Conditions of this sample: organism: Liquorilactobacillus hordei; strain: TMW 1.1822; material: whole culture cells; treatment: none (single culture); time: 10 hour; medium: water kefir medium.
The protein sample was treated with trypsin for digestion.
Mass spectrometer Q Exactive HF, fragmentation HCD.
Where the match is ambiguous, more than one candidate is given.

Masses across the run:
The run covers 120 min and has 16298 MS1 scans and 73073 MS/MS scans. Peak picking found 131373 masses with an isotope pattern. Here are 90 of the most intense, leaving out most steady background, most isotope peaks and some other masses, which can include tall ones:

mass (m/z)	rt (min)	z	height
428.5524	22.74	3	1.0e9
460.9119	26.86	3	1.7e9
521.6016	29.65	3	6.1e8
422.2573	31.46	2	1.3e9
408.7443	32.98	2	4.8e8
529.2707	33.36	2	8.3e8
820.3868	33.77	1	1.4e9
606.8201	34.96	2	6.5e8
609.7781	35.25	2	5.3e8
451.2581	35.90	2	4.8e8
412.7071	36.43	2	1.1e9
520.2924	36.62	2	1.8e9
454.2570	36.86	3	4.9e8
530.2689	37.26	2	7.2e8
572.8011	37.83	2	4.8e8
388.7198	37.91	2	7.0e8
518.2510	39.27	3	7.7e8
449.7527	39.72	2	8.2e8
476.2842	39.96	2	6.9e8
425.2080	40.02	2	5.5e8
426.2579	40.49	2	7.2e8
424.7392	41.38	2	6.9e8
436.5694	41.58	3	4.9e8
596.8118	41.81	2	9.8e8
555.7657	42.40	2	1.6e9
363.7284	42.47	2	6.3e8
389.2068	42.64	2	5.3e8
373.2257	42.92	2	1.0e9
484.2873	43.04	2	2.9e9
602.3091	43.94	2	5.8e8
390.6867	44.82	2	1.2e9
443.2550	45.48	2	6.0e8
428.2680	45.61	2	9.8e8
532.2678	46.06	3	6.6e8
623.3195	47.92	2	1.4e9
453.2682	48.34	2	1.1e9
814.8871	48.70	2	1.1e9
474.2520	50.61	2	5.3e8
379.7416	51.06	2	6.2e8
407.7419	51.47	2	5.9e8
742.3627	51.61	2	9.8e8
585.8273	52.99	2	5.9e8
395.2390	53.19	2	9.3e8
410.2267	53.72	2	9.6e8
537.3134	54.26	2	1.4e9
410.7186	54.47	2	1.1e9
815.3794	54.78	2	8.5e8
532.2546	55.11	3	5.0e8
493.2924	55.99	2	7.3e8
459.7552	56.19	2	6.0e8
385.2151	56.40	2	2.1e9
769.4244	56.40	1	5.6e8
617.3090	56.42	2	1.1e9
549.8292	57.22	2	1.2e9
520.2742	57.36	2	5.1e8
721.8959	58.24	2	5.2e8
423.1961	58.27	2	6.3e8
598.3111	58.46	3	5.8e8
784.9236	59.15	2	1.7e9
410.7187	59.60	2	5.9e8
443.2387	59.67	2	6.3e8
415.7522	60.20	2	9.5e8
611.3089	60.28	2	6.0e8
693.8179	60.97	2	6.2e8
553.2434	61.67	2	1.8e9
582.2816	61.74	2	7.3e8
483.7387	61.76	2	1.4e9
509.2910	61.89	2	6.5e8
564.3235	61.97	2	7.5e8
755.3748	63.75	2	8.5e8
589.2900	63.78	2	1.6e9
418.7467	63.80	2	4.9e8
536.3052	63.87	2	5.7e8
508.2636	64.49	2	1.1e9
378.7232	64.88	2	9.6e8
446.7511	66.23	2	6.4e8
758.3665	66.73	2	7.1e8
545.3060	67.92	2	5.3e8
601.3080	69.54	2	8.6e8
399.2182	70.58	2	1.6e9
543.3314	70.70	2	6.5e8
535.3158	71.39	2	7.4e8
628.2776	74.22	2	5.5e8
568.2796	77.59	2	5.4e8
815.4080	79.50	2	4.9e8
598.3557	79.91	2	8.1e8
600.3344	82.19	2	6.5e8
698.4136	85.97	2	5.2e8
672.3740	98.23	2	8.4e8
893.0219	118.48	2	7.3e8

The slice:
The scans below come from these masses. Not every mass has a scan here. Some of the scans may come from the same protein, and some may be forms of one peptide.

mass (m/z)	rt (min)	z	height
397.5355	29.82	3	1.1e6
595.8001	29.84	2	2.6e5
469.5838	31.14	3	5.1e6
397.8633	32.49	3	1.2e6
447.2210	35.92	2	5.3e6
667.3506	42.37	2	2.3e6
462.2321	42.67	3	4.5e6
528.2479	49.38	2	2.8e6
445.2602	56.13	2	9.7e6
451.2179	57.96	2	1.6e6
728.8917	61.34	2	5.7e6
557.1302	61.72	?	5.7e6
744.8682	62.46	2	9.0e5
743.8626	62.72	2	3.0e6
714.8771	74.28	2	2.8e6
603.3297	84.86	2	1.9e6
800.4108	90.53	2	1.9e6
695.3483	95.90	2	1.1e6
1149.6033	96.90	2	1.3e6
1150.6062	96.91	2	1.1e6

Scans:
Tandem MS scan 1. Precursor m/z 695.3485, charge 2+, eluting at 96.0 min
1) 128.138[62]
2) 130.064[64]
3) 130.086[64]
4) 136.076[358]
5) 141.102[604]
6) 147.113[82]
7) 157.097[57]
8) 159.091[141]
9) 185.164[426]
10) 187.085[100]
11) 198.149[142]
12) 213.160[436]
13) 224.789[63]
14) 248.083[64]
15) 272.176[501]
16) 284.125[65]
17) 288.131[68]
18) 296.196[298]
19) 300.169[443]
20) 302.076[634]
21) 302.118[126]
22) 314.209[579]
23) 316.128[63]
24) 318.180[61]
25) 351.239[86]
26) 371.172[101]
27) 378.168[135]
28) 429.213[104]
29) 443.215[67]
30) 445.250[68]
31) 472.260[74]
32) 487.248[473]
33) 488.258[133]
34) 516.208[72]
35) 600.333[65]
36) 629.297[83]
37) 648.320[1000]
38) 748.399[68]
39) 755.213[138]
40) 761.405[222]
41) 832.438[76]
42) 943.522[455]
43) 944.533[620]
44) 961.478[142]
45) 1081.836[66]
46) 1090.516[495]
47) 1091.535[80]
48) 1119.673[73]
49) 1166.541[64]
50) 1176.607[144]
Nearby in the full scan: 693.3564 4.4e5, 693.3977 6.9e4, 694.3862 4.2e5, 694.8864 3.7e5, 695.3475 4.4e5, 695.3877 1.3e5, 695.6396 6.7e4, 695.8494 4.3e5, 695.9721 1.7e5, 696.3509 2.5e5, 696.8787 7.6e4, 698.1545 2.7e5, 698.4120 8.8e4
Candidate peptides:
1) IWEEAIPC(cam)LMK (near certain, 99%)
Labelled peaks: y1-NH3 = 130.086; y1 = 147.113; immonium W = 159.091; a2 = 272.176; b2 = 300.169; IPC(cam) internal = 371.172; b3 = 429.213; EEAI internal = 443.215; WEEA internal = 516.208; b5 = 629.297; y5 = 648.320; y6 = 761.405; y7 = 832.438; y8 = 961.478; y9 = 1090.516
Probable co-eluting peptide: LVTMPVFLPQDK, charge 2, m/z 694.39; its peaks: b2 = 213.160; b3 = 314.209; b4 = 445.250; y4 = 487.248; y5 = 600.333; y8 = 943.522

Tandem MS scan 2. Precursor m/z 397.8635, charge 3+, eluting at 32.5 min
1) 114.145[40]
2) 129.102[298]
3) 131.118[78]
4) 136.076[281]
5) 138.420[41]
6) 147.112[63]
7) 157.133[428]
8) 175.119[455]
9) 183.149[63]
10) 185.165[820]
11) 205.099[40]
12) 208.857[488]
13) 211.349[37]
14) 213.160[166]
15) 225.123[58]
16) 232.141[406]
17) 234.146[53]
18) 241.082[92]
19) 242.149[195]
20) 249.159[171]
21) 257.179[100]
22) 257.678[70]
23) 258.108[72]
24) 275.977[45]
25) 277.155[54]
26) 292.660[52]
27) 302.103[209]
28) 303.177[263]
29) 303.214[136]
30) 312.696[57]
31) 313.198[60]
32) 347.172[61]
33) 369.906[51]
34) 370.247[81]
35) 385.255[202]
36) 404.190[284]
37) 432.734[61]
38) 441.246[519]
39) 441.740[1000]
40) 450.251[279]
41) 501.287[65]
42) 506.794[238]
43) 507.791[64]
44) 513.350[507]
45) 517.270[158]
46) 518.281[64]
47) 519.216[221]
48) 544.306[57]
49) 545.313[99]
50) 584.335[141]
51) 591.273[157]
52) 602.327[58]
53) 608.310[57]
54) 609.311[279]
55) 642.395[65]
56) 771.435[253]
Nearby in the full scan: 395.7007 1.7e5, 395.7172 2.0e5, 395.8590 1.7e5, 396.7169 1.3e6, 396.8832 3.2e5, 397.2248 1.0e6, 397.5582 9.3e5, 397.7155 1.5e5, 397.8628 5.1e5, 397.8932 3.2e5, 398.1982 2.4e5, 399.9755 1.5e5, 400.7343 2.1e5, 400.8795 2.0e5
Candidate peptides:
1) KGLAMTADGN(deam)GR (near certain, 99%)
Labelled peaks: y1 = 175.119; y2 = 232.141; y3 = 347.172; b4 = 370.247; y4 = 404.190; b5 = 501.287; y5 = 519.216

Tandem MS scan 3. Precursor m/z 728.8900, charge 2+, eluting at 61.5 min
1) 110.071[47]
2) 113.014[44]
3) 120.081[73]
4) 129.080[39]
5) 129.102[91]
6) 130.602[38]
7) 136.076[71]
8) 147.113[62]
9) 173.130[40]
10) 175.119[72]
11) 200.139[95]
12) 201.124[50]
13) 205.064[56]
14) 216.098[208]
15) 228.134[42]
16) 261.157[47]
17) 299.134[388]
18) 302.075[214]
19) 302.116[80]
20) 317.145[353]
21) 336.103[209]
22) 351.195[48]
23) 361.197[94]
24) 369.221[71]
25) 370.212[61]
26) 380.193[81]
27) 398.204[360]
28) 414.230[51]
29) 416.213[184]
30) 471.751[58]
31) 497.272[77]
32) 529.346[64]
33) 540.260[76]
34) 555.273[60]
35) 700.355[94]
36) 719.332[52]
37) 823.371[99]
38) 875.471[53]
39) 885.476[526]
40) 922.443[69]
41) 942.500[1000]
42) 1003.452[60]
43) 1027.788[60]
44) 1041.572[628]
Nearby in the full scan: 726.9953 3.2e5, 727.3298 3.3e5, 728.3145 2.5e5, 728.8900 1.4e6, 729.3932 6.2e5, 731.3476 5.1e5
Candidate peptides:
1) TNTVVGPGSDAAVLR (near certain, 99%)
Labelled peaks: TV-CO internal = 173.130; y1 = 175.119; TV internal = 201.124; b2 = 216.098; b3-H2O = 299.134; b3 = 317.145; b4-H2O = 398.204; b4 = 416.213; y10(2+) = 471.751; b5-H2O = 497.272; y5 = 529.346; b6-NH3 = 555.273; y9 = 885.476; y10 = 942.500; y11 = 1041.572

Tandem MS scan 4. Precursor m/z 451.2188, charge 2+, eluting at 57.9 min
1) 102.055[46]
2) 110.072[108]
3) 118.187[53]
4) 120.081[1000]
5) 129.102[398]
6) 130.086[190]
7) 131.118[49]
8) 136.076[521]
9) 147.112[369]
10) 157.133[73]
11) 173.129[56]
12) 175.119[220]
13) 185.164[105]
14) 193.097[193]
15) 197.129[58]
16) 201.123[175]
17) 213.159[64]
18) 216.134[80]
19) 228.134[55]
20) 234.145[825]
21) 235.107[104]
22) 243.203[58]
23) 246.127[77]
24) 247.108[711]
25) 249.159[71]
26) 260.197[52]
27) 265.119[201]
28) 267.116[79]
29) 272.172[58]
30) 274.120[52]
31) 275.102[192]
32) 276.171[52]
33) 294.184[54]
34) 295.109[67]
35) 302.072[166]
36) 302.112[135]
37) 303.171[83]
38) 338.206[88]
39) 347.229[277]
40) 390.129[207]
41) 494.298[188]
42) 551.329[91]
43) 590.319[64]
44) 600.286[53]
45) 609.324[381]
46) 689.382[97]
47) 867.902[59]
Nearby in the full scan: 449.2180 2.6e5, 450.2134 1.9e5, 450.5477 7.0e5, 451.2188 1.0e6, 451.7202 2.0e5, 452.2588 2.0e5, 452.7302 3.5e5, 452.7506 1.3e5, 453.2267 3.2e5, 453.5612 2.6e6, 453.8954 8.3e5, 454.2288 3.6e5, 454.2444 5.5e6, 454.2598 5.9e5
Candidate peptides:
1) EYDFISK (very likely, 95%)
Labelled peaks: a1 = 102.055; immonium F = 120.081; y1-H2O = 129.102; y1-NH3 = 130.086; immonium Y = 136.076; y1 = 147.112; IS-CO internal = 173.129; IS internal = 201.123; y2-H2O = 216.134; y2 = 234.145; a2 = 265.119; b2-H2O = 275.102; y3 = 347.229; b3-H2O = 390.129; y4 = 494.298; y5 = 609.324

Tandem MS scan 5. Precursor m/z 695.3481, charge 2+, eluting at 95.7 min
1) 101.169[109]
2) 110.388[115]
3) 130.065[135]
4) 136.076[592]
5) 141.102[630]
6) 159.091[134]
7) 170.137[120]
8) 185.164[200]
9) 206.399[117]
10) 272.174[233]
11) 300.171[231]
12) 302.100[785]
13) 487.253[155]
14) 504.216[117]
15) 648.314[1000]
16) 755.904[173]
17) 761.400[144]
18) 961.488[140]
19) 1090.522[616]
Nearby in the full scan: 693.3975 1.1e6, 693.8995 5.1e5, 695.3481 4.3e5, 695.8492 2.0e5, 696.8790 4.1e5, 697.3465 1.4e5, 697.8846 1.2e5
The same precursor as scan 1 and at about the same time. Recurring here: scan 1's b2, y5, y6, y8 and y9.
Candidate peptides:
1) IWEEAIPC(cam)LMK (very likely, 90%)
Labelled peaks: immonium W = 159.091; a2 = 272.174; b2 = 300.171; y5 = 648.314; y6 = 761.400; y8 = 961.488; y9 = 1090.522

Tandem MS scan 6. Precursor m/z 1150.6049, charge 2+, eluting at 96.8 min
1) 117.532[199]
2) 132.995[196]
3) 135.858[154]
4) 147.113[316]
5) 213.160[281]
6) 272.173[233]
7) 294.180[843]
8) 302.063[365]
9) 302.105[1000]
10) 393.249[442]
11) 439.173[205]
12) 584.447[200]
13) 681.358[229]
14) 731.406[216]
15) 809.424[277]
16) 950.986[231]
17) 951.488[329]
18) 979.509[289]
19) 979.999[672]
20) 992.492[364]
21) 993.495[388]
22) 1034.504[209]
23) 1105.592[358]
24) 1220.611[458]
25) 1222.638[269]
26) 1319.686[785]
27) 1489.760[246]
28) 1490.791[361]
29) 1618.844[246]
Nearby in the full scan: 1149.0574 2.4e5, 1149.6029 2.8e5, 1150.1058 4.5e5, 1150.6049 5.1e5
Candidate peptides:
1) VLQGPGEGAGIVDIGDEQAVVFK at M+2 (near certain, 99%)
Labelled peaks: y1 = 147.113; b2 = 213.160; y2 = 294.180; y3 = 393.249; b7 = 681.358; b9 = 809.424; y19(2+) = 950.986; y19(2+)+i = 951.488; b11 = 979.509; y9 = 992.492; y9+i = 993.495; y21-H2O(2+) = 1034.504; y10 = 1105.592; y11 = 1220.611; y12 = 1319.686

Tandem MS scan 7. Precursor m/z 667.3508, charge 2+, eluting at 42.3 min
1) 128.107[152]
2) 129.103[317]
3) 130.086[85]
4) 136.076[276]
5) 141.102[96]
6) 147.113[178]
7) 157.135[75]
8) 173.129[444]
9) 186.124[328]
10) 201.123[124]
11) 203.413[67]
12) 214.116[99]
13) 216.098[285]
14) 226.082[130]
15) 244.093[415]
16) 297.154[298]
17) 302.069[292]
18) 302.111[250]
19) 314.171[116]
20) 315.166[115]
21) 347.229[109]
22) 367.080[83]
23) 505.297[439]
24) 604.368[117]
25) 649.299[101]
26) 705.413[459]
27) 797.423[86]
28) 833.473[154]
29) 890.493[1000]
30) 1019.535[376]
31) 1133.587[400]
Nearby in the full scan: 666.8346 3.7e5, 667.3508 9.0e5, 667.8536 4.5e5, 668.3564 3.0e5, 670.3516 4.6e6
Candidate peptides:
1) VTNEGQTVSASLK (near certain, 99%)
Labelled peaks: y1-H2O = 129.103; y1-NH3 = 130.086; y1 = 147.113; a2 = 173.129; b2 = 201.123; TN internal = 216.098; NE-H2O internal = 226.082; NE internal = 244.093; b3-H2O = 297.154; b3 = 315.166; y3 = 347.229; y5 = 505.297; y6 = 604.368; y7 = 705.413; y8 = 833.473; y9 = 890.493; y10 = 1019.535; y11 = 1133.587

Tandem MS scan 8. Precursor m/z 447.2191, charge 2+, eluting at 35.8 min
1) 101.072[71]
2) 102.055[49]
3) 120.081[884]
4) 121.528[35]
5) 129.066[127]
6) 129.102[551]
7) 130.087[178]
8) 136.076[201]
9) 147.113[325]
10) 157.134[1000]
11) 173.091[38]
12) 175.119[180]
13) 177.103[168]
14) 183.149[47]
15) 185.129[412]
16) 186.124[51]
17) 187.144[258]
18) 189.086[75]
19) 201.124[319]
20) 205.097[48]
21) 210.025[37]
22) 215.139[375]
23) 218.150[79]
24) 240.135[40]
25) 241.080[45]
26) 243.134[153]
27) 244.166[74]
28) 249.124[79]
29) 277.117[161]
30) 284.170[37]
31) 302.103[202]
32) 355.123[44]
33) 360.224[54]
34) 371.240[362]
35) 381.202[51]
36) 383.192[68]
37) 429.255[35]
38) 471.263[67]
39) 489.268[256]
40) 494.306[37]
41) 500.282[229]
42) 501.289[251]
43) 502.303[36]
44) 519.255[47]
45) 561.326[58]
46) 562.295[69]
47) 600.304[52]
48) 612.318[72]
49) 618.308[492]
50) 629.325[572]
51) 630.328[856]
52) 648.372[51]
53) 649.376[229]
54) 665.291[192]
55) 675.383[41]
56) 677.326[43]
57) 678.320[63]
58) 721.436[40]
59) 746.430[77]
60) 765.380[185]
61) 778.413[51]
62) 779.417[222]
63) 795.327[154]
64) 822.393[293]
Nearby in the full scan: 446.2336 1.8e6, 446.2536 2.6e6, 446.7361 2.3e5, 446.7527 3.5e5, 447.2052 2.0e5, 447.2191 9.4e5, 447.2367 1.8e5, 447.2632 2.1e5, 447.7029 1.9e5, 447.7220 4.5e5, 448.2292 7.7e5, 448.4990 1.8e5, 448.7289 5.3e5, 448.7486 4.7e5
Candidate peptides:
1) AGFEENVK (very likely, 90%)
Labelled peaks: a2 = 101.072; immonium E = 102.055; immonium F = 120.081; b2 = 129.066; y1-H2O = 129.102; y1-NH3 = 130.087; y1 = 147.113; y3 = 360.224; y6(2+) = 383.192; y4-H2O = 471.263; y4 = 489.268; y5-H2O = 600.304; y5 = 618.308; y6 = 765.380; y7 = 822.393

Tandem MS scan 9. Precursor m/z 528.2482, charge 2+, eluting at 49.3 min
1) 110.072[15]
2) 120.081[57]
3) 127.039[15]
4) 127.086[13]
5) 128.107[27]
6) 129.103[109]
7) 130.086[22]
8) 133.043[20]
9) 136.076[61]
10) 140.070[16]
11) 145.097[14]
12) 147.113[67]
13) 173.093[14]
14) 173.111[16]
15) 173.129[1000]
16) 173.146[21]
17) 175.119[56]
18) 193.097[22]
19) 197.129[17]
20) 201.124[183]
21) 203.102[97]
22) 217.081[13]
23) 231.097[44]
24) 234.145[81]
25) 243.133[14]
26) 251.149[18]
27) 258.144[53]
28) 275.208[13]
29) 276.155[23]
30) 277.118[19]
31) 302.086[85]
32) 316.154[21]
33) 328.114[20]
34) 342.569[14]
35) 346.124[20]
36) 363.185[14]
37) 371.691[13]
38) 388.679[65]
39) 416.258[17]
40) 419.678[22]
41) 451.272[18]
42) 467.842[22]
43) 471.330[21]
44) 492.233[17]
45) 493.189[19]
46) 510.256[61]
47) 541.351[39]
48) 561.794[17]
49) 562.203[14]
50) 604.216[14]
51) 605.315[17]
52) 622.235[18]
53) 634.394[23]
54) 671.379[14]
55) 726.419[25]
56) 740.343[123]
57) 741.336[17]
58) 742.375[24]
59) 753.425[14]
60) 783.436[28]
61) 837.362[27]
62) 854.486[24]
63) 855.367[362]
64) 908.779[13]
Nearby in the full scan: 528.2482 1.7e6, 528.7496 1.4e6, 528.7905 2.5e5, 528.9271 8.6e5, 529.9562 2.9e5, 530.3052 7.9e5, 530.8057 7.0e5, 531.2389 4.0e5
Candidate peptides:
1) SIDTEFESK (near certain, 99%)
Labelled peaks: immonium F = 120.081; y1-H2O = 129.103; y1-NH3 = 130.086; y1 = 147.113; a2 = 173.129; b2 = 201.124; TE-CO internal = 203.102; DT internal = 217.081; TE internal = 231.097; y2 = 234.145; EF internal = 277.118; b3 = 316.154; DTE-H2O internal = 328.114; DTE internal = 346.124; y3 = 363.185; y7-NH3(2+) = 419.678; DTEF internal = 493.189; y4 = 510.256; y6 = 740.343; y7-H2O = 837.362; y7 = 855.367

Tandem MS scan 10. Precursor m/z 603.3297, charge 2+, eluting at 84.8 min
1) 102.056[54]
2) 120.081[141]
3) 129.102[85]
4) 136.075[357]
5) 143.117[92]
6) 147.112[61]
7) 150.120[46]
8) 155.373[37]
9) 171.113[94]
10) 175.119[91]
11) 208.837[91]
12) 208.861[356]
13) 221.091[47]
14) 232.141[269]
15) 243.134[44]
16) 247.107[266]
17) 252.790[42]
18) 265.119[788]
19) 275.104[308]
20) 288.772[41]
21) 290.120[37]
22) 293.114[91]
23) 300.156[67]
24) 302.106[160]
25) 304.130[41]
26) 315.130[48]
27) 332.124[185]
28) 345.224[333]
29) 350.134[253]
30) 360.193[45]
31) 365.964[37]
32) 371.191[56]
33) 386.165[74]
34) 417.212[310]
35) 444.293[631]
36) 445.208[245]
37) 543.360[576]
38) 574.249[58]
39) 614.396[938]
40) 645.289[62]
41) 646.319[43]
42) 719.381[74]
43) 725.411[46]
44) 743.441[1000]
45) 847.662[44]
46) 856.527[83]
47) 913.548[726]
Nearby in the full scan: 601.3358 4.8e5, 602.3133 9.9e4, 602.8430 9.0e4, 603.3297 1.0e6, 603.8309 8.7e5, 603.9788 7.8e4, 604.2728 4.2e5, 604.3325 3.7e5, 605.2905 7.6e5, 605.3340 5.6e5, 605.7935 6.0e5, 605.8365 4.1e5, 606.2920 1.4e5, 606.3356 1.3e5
Candidate peptides:
1) EYGLEAVVIGR (near certain, 99%)
Labelled peaks: a1 = 102.056; immonium Y = 136.075; GL-CO internal = 143.117; GL internal = 171.113; y1 = 175.119; YG internal = 221.091; y2 = 232.141; LE internal = 243.134; a2 = 265.119; b2-H2O = 275.104; b2 = 293.114; GLE internal = 300.156; b3-H2O = 332.124; y3 = 345.224; b3 = 350.134; GLEA internal = 371.191; y4 = 444.293; b4-H2O = 445.208; y5 = 543.360; b5-H2O = 574.249; y6 = 614.396; b6-H2O = 645.289; y7 = 743.441; y8 = 856.527; y9 = 913.548

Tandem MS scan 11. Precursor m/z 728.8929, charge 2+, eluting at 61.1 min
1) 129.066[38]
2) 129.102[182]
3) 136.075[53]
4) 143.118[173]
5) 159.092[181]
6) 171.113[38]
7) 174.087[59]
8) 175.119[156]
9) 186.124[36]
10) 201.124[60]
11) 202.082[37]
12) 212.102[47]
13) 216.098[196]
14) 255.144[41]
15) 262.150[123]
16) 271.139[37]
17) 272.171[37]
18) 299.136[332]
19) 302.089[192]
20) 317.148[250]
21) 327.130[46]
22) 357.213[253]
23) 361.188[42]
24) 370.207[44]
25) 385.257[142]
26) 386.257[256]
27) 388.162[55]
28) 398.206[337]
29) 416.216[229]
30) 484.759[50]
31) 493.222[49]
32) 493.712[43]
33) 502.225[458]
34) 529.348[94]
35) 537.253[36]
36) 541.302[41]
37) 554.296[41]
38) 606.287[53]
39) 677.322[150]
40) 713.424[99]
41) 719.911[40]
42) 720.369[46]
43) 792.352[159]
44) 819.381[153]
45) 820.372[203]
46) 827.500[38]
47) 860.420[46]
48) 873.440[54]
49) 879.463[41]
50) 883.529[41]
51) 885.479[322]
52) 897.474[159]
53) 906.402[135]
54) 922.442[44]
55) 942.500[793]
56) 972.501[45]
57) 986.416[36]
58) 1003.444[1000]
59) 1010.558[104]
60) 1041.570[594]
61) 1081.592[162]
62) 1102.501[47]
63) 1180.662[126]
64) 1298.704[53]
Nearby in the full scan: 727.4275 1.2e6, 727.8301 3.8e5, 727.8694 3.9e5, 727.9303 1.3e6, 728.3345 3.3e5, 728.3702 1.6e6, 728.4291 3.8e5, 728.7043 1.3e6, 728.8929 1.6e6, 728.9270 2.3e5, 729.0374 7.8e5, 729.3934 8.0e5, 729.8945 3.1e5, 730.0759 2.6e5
The same precursor as scan 3 and at about the same time. The peaks in common include that scan's b2, b3, b4, y1, y5, y9, y10 and y11.
Candidate peptides:
1) TNTVVGPGSDAAVLR (near certain, 99%)
Labelled peaks: y1 = 175.119; GPG internal = 212.102; b2 = 216.098; b3-H2O = 299.136; b3 = 317.148; TVVG internal = 357.213; b4-H2O = 398.206; b4 = 416.216; y5 = 529.348; b6-H2O = 554.296; y9 = 885.479; y10 = 942.500; y11 = 1041.570
Probable co-eluting peptide: VKDIPDGATIAVPNDATNESR, charge 3, m/z 728.37; its peaks: y2 = 262.150; y5 = 606.287; y6 = 677.322; y7 = 792.352; b9 = 897.474; y9 = 1003.444; b10 = 1010.558; b11 = 1081.592; b12 = 1180.662

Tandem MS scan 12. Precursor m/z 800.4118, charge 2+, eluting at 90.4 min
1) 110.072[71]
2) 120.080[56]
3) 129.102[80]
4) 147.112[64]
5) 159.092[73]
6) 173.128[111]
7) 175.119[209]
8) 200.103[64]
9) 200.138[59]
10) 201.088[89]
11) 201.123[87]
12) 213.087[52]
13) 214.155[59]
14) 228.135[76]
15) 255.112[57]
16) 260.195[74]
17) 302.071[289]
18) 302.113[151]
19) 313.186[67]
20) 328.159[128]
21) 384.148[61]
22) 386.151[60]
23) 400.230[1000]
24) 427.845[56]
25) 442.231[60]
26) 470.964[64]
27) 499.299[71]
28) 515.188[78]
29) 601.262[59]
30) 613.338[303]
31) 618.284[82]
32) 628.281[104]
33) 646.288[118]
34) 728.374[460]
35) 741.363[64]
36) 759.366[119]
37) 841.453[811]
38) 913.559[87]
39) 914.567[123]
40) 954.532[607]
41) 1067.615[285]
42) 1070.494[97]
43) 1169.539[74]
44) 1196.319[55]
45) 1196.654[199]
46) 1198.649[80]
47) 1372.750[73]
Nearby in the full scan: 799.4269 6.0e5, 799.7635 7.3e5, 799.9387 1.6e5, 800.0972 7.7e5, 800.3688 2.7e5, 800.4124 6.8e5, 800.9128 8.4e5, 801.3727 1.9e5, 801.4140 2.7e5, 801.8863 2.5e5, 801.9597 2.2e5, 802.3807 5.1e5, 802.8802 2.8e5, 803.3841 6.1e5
Candidate peptides:
1) AGSGMELILDNVPQR (near certain, 99%)
Labelled peaks: y1 = 175.119; b4-H2O = 255.112; b5-H2O = 386.151; y3 = 400.230; LDNV internal = 442.231; y4 = 499.299; b6-H2O = 515.188; y5 = 613.338; b7-H2O = 628.281; b7 = 646.288; y6 = 728.374; b8-H2O = 741.363; b8 = 759.366; y7 = 841.453; y8 = 954.532; y9 = 1067.615; y10 = 1196.654

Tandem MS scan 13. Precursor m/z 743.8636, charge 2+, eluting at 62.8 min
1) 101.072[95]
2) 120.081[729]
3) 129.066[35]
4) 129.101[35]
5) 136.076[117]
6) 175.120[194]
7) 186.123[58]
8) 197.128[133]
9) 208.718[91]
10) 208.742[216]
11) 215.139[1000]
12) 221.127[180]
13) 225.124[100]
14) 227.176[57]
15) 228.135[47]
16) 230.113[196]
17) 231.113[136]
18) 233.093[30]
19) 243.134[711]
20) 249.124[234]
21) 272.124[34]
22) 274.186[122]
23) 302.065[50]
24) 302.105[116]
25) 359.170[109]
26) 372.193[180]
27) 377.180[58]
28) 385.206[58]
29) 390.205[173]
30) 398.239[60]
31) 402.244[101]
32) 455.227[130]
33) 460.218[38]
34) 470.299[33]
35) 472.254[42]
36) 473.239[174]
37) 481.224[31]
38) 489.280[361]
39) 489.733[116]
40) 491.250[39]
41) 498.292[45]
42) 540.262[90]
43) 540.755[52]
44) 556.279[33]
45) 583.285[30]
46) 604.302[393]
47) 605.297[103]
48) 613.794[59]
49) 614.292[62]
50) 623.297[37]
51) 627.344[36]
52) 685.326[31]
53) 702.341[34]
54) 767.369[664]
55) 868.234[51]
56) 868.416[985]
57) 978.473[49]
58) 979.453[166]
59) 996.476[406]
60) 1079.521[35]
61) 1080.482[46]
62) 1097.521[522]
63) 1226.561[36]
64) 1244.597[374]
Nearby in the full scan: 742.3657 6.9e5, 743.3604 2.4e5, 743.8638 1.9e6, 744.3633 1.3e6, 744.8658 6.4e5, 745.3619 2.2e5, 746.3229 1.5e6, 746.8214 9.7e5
Candidate peptides:
1) EIFTQTYDSQVR (near certain, 99%)
Labelled peaks: immonium Q = 101.072; immonium F = 120.081; immonium Y = 136.076; y1 = 175.120; a2 = 215.139; FT-CO internal = 221.127; b2-H2O = 225.124; QV internal = 228.135; TQ internal = 230.113; FT-H2O internal = 231.113; b2 = 243.134; FT internal = 249.124; y2 = 274.186; FTQ-H2O internal = 359.170; b3-H2O = 372.193; FTQ internal = 377.180; b3 = 390.205; y3 = 402.244; y4-NH3 = 472.254; b4-H2O = 473.239; y4 = 489.280; y8-H2O(2+) = 489.733; b4 = 491.250; y9-H2O(2+) = 540.262; y9-NH3(2+) = 540.755; y5 = 604.302; y10-H2O(2+) = 613.794; y10-NH3(2+) = 614.292; b6-H2O = 702.341; y6 = 767.369; y7 = 868.416; y8-H2O = 978.473; y8-NH3 = 979.453; y8 = 996.476; y9-H2O = 1079.521; y9-NH3 = 1080.482; y9 = 1097.521; y10-H2O = 1226.561; y10 = 1244.597

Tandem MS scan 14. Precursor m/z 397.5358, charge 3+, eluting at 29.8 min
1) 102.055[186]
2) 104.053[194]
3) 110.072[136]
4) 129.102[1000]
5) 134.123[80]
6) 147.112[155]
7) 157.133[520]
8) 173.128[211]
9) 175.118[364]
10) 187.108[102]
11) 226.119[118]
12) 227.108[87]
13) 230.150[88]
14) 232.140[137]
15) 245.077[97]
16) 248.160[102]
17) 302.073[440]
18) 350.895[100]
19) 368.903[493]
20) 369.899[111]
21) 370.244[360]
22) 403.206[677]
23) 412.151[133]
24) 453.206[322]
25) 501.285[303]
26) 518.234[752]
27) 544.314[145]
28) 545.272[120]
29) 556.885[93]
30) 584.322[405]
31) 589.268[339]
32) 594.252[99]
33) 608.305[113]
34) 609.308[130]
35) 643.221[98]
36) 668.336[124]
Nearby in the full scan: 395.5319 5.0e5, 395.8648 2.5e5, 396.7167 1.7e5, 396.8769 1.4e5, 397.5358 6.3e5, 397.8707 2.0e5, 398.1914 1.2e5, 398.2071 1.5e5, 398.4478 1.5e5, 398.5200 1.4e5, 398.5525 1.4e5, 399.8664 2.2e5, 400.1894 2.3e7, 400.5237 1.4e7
Compared with scan 2, this peptide measures about 0.98 Da lighter. Shared peaks include that scan's b4, b5, y1 and y2. Moved by the same mass: scan 2's y4 to 403.206, y5 to 518.234.
Candidate peptides:
1) KGLAMTADGNGR (near certain, 99%)
Labelled peaks: immonium M = 104.053; y1 = 175.118; y2 = 232.140; b4 = 370.244; y4 = 403.206; b5 = 501.285; y5 = 518.234; b6-H2O = 584.322; y6 = 589.268

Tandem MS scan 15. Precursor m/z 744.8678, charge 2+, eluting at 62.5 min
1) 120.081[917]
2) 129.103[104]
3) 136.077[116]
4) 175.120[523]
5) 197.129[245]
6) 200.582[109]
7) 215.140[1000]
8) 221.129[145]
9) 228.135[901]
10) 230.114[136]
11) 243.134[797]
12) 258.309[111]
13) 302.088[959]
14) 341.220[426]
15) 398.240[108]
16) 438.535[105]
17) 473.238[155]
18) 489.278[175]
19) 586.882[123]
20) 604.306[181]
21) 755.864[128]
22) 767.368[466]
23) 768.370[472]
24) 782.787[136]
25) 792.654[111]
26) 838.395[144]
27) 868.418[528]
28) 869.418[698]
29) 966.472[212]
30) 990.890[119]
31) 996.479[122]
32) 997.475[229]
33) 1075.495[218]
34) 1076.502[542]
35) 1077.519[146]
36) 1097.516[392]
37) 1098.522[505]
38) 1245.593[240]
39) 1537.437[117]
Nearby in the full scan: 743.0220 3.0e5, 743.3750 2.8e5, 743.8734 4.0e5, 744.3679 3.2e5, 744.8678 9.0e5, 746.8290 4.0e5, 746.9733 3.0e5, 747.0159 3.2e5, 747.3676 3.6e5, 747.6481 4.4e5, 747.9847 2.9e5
Candidate peptides:
1) EIFTQTYDSQVR at M+2 (near certain, 99%)
Labelled peaks: immonium F = 120.081; immonium Y = 136.077; y1 = 175.120; a2 = 215.140; QV internal = 228.135; TQ internal = 230.114; b2 = 243.134; b4-H2O = 473.238; y4 = 489.278; y5 = 604.306; y6 = 767.368; y6+i = 768.370; y7 = 868.418; y7+i = 869.418; y8 = 996.479; y8+i = 997.475; y9 = 1097.516; y9+i = 1098.522

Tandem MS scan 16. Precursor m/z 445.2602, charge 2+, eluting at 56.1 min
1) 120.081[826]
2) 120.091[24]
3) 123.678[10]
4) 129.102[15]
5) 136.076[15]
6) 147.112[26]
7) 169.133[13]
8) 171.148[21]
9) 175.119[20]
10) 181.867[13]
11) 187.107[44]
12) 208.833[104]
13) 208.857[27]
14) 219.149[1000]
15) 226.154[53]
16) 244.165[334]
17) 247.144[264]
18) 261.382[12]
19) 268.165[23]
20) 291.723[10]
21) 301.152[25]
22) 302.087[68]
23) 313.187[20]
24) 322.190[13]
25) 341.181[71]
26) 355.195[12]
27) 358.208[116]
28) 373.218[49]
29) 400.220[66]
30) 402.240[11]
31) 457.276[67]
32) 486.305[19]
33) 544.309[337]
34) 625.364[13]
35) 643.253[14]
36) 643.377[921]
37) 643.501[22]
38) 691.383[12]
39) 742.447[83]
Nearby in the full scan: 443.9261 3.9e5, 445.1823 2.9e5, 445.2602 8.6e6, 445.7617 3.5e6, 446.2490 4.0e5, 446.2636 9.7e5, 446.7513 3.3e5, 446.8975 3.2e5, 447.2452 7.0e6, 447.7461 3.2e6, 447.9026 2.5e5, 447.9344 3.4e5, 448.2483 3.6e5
Candidate peptides:
1) FVVSVNPK (near certain, 99%)
Labelled peaks: immonium F = 120.081; y1-H2O = 129.102; y1 = 147.112; VS internal = 187.107; a2 = 219.149; y2-H2O = 226.154; y2 = 244.165; b2 = 247.144; SVN internal = 301.152; y6-H2O(2+) = 313.187; y6(2+) = 322.190; y3-NH3 = 341.181; y3 = 358.208; VSVN internal = 400.220; y4 = 457.276; y5 = 544.309; y6-H2O = 625.364; y6 = 643.377; y7 = 742.447

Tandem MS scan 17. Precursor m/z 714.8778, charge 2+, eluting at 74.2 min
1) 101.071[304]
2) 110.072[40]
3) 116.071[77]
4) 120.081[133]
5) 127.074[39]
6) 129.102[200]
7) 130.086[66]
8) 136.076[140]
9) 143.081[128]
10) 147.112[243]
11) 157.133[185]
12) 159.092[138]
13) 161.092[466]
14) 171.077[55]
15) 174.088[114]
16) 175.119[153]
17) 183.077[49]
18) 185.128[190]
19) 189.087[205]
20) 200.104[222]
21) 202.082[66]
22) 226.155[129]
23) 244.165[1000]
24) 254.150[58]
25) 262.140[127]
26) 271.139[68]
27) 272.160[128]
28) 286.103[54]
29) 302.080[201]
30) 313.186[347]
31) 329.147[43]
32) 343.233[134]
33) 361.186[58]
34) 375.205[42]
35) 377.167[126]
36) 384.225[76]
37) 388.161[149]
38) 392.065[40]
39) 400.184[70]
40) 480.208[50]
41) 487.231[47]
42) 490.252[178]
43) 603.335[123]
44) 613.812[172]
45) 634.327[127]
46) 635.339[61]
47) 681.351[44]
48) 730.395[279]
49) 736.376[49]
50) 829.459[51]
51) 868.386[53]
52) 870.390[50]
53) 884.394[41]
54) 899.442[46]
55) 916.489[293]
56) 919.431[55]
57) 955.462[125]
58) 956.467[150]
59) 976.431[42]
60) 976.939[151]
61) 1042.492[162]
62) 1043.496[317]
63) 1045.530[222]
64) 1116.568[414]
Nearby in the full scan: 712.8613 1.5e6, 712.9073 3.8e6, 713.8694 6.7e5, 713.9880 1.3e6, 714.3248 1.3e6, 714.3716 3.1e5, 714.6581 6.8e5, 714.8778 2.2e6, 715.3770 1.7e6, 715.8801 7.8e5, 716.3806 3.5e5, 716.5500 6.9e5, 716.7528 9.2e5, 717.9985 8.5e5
Candidate peptides:
1) IAQAESVSNWVPK (near certain, 99%)
Labelled peaks: immonium Q = 101.071; y1-H2O = 129.102; y1-NH3 = 130.086; y1 = 147.112; a2 = 157.133; immonium W = 159.092; SN-CO internal = 174.088; b2 = 185.128; AQ internal = 200.104; SN internal = 202.082; y2-H2O = 226.155; y2 = 244.165; AQA internal = 271.139; b3 = 313.186; QAE internal = 329.147; y3 = 343.233; b4 = 384.225; SNW internal = 388.161; AQAE internal = 400.184; VSNW internal = 487.231; y11-H2O(2+) = 613.812; b7-H2O = 681.351; y6 = 730.395; y7 = 829.459; y8 = 916.489; y9 = 1045.530; y10 = 1116.568
Probable co-eluting peptide: IGTISGYTPSFAGR, charge 2, m/z 713.87; its peaks: y1 = 175.119; b3 = 272.160; y6 = 634.327; y9 = 955.462; y10 = 1042.492

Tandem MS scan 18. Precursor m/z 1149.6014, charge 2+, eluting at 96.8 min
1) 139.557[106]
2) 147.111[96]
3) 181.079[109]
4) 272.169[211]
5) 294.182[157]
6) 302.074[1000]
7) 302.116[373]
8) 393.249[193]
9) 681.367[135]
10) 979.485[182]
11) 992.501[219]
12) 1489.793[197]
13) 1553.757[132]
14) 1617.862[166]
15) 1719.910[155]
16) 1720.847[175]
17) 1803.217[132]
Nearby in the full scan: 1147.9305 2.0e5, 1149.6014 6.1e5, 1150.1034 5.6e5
Candidate peptides:
1) VLQGPGEGAGIVDIGDEQAVVFK (very likely, 90%)
Labelled peaks: y1 = 147.111; y2 = 294.182; y3 = 393.249; b7 = 681.367; y20(2+) = 979.485; y9 = 992.501; y14 = 1489.793; y16 = 1617.862

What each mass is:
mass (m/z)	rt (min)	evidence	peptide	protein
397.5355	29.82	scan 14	KGLAMTADGNGR	purL
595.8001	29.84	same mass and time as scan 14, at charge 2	KGLAMTADGNGR	purL
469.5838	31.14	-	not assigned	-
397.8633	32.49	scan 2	KGLAMTADGN(deam)GR	purL
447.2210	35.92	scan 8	AGFEENVK	purL
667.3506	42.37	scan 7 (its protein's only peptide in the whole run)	VTNEGQTVSASLK	Competence protein TfoX (A0A3Q8C9J6) (rests on one peptide)
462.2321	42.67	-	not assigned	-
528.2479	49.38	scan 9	SIDTEFESK	purL
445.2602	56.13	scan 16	FVVSVNPK	purL
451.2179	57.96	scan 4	EYDFISK	purL
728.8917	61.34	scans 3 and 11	TNTVVGPGSDAAVLR	purL
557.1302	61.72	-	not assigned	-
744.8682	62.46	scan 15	EIFTQTYDSQVR at M+2	purL
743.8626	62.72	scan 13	EIFTQTYDSQVR	purL
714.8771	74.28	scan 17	IAQAESVSNWVPK	purL
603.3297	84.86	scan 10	EYGLEAVVIGR	purL
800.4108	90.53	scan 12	AGSGMELILDNVPQR	purL
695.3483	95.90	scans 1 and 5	IWEEAIPC(cam)LMK	purL
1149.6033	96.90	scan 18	VLQGPGEGAGIVDIGDEQAVVFK	purL
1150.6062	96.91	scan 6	VLQGPGEGAGIVDIGDEQAVVFK at M+2	purL

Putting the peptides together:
- Scans 1, 2, 3, 4, 5, 6, 8, 9, 10, 11, 12, 13, 14, 15, 16, 17 and 18: 12 peptides of Phosphoribosylformylglycinamidine synthase subunit PurL (purL, A0A3S6QRW2, Liquorilactobacillus hordei). These scans cover residues 25-31, 73-95, 291-305, 329-336, 341-351, 392-404, 425-451, 457-468, 610-618, 678-685 and 729-739 of its 742 residues.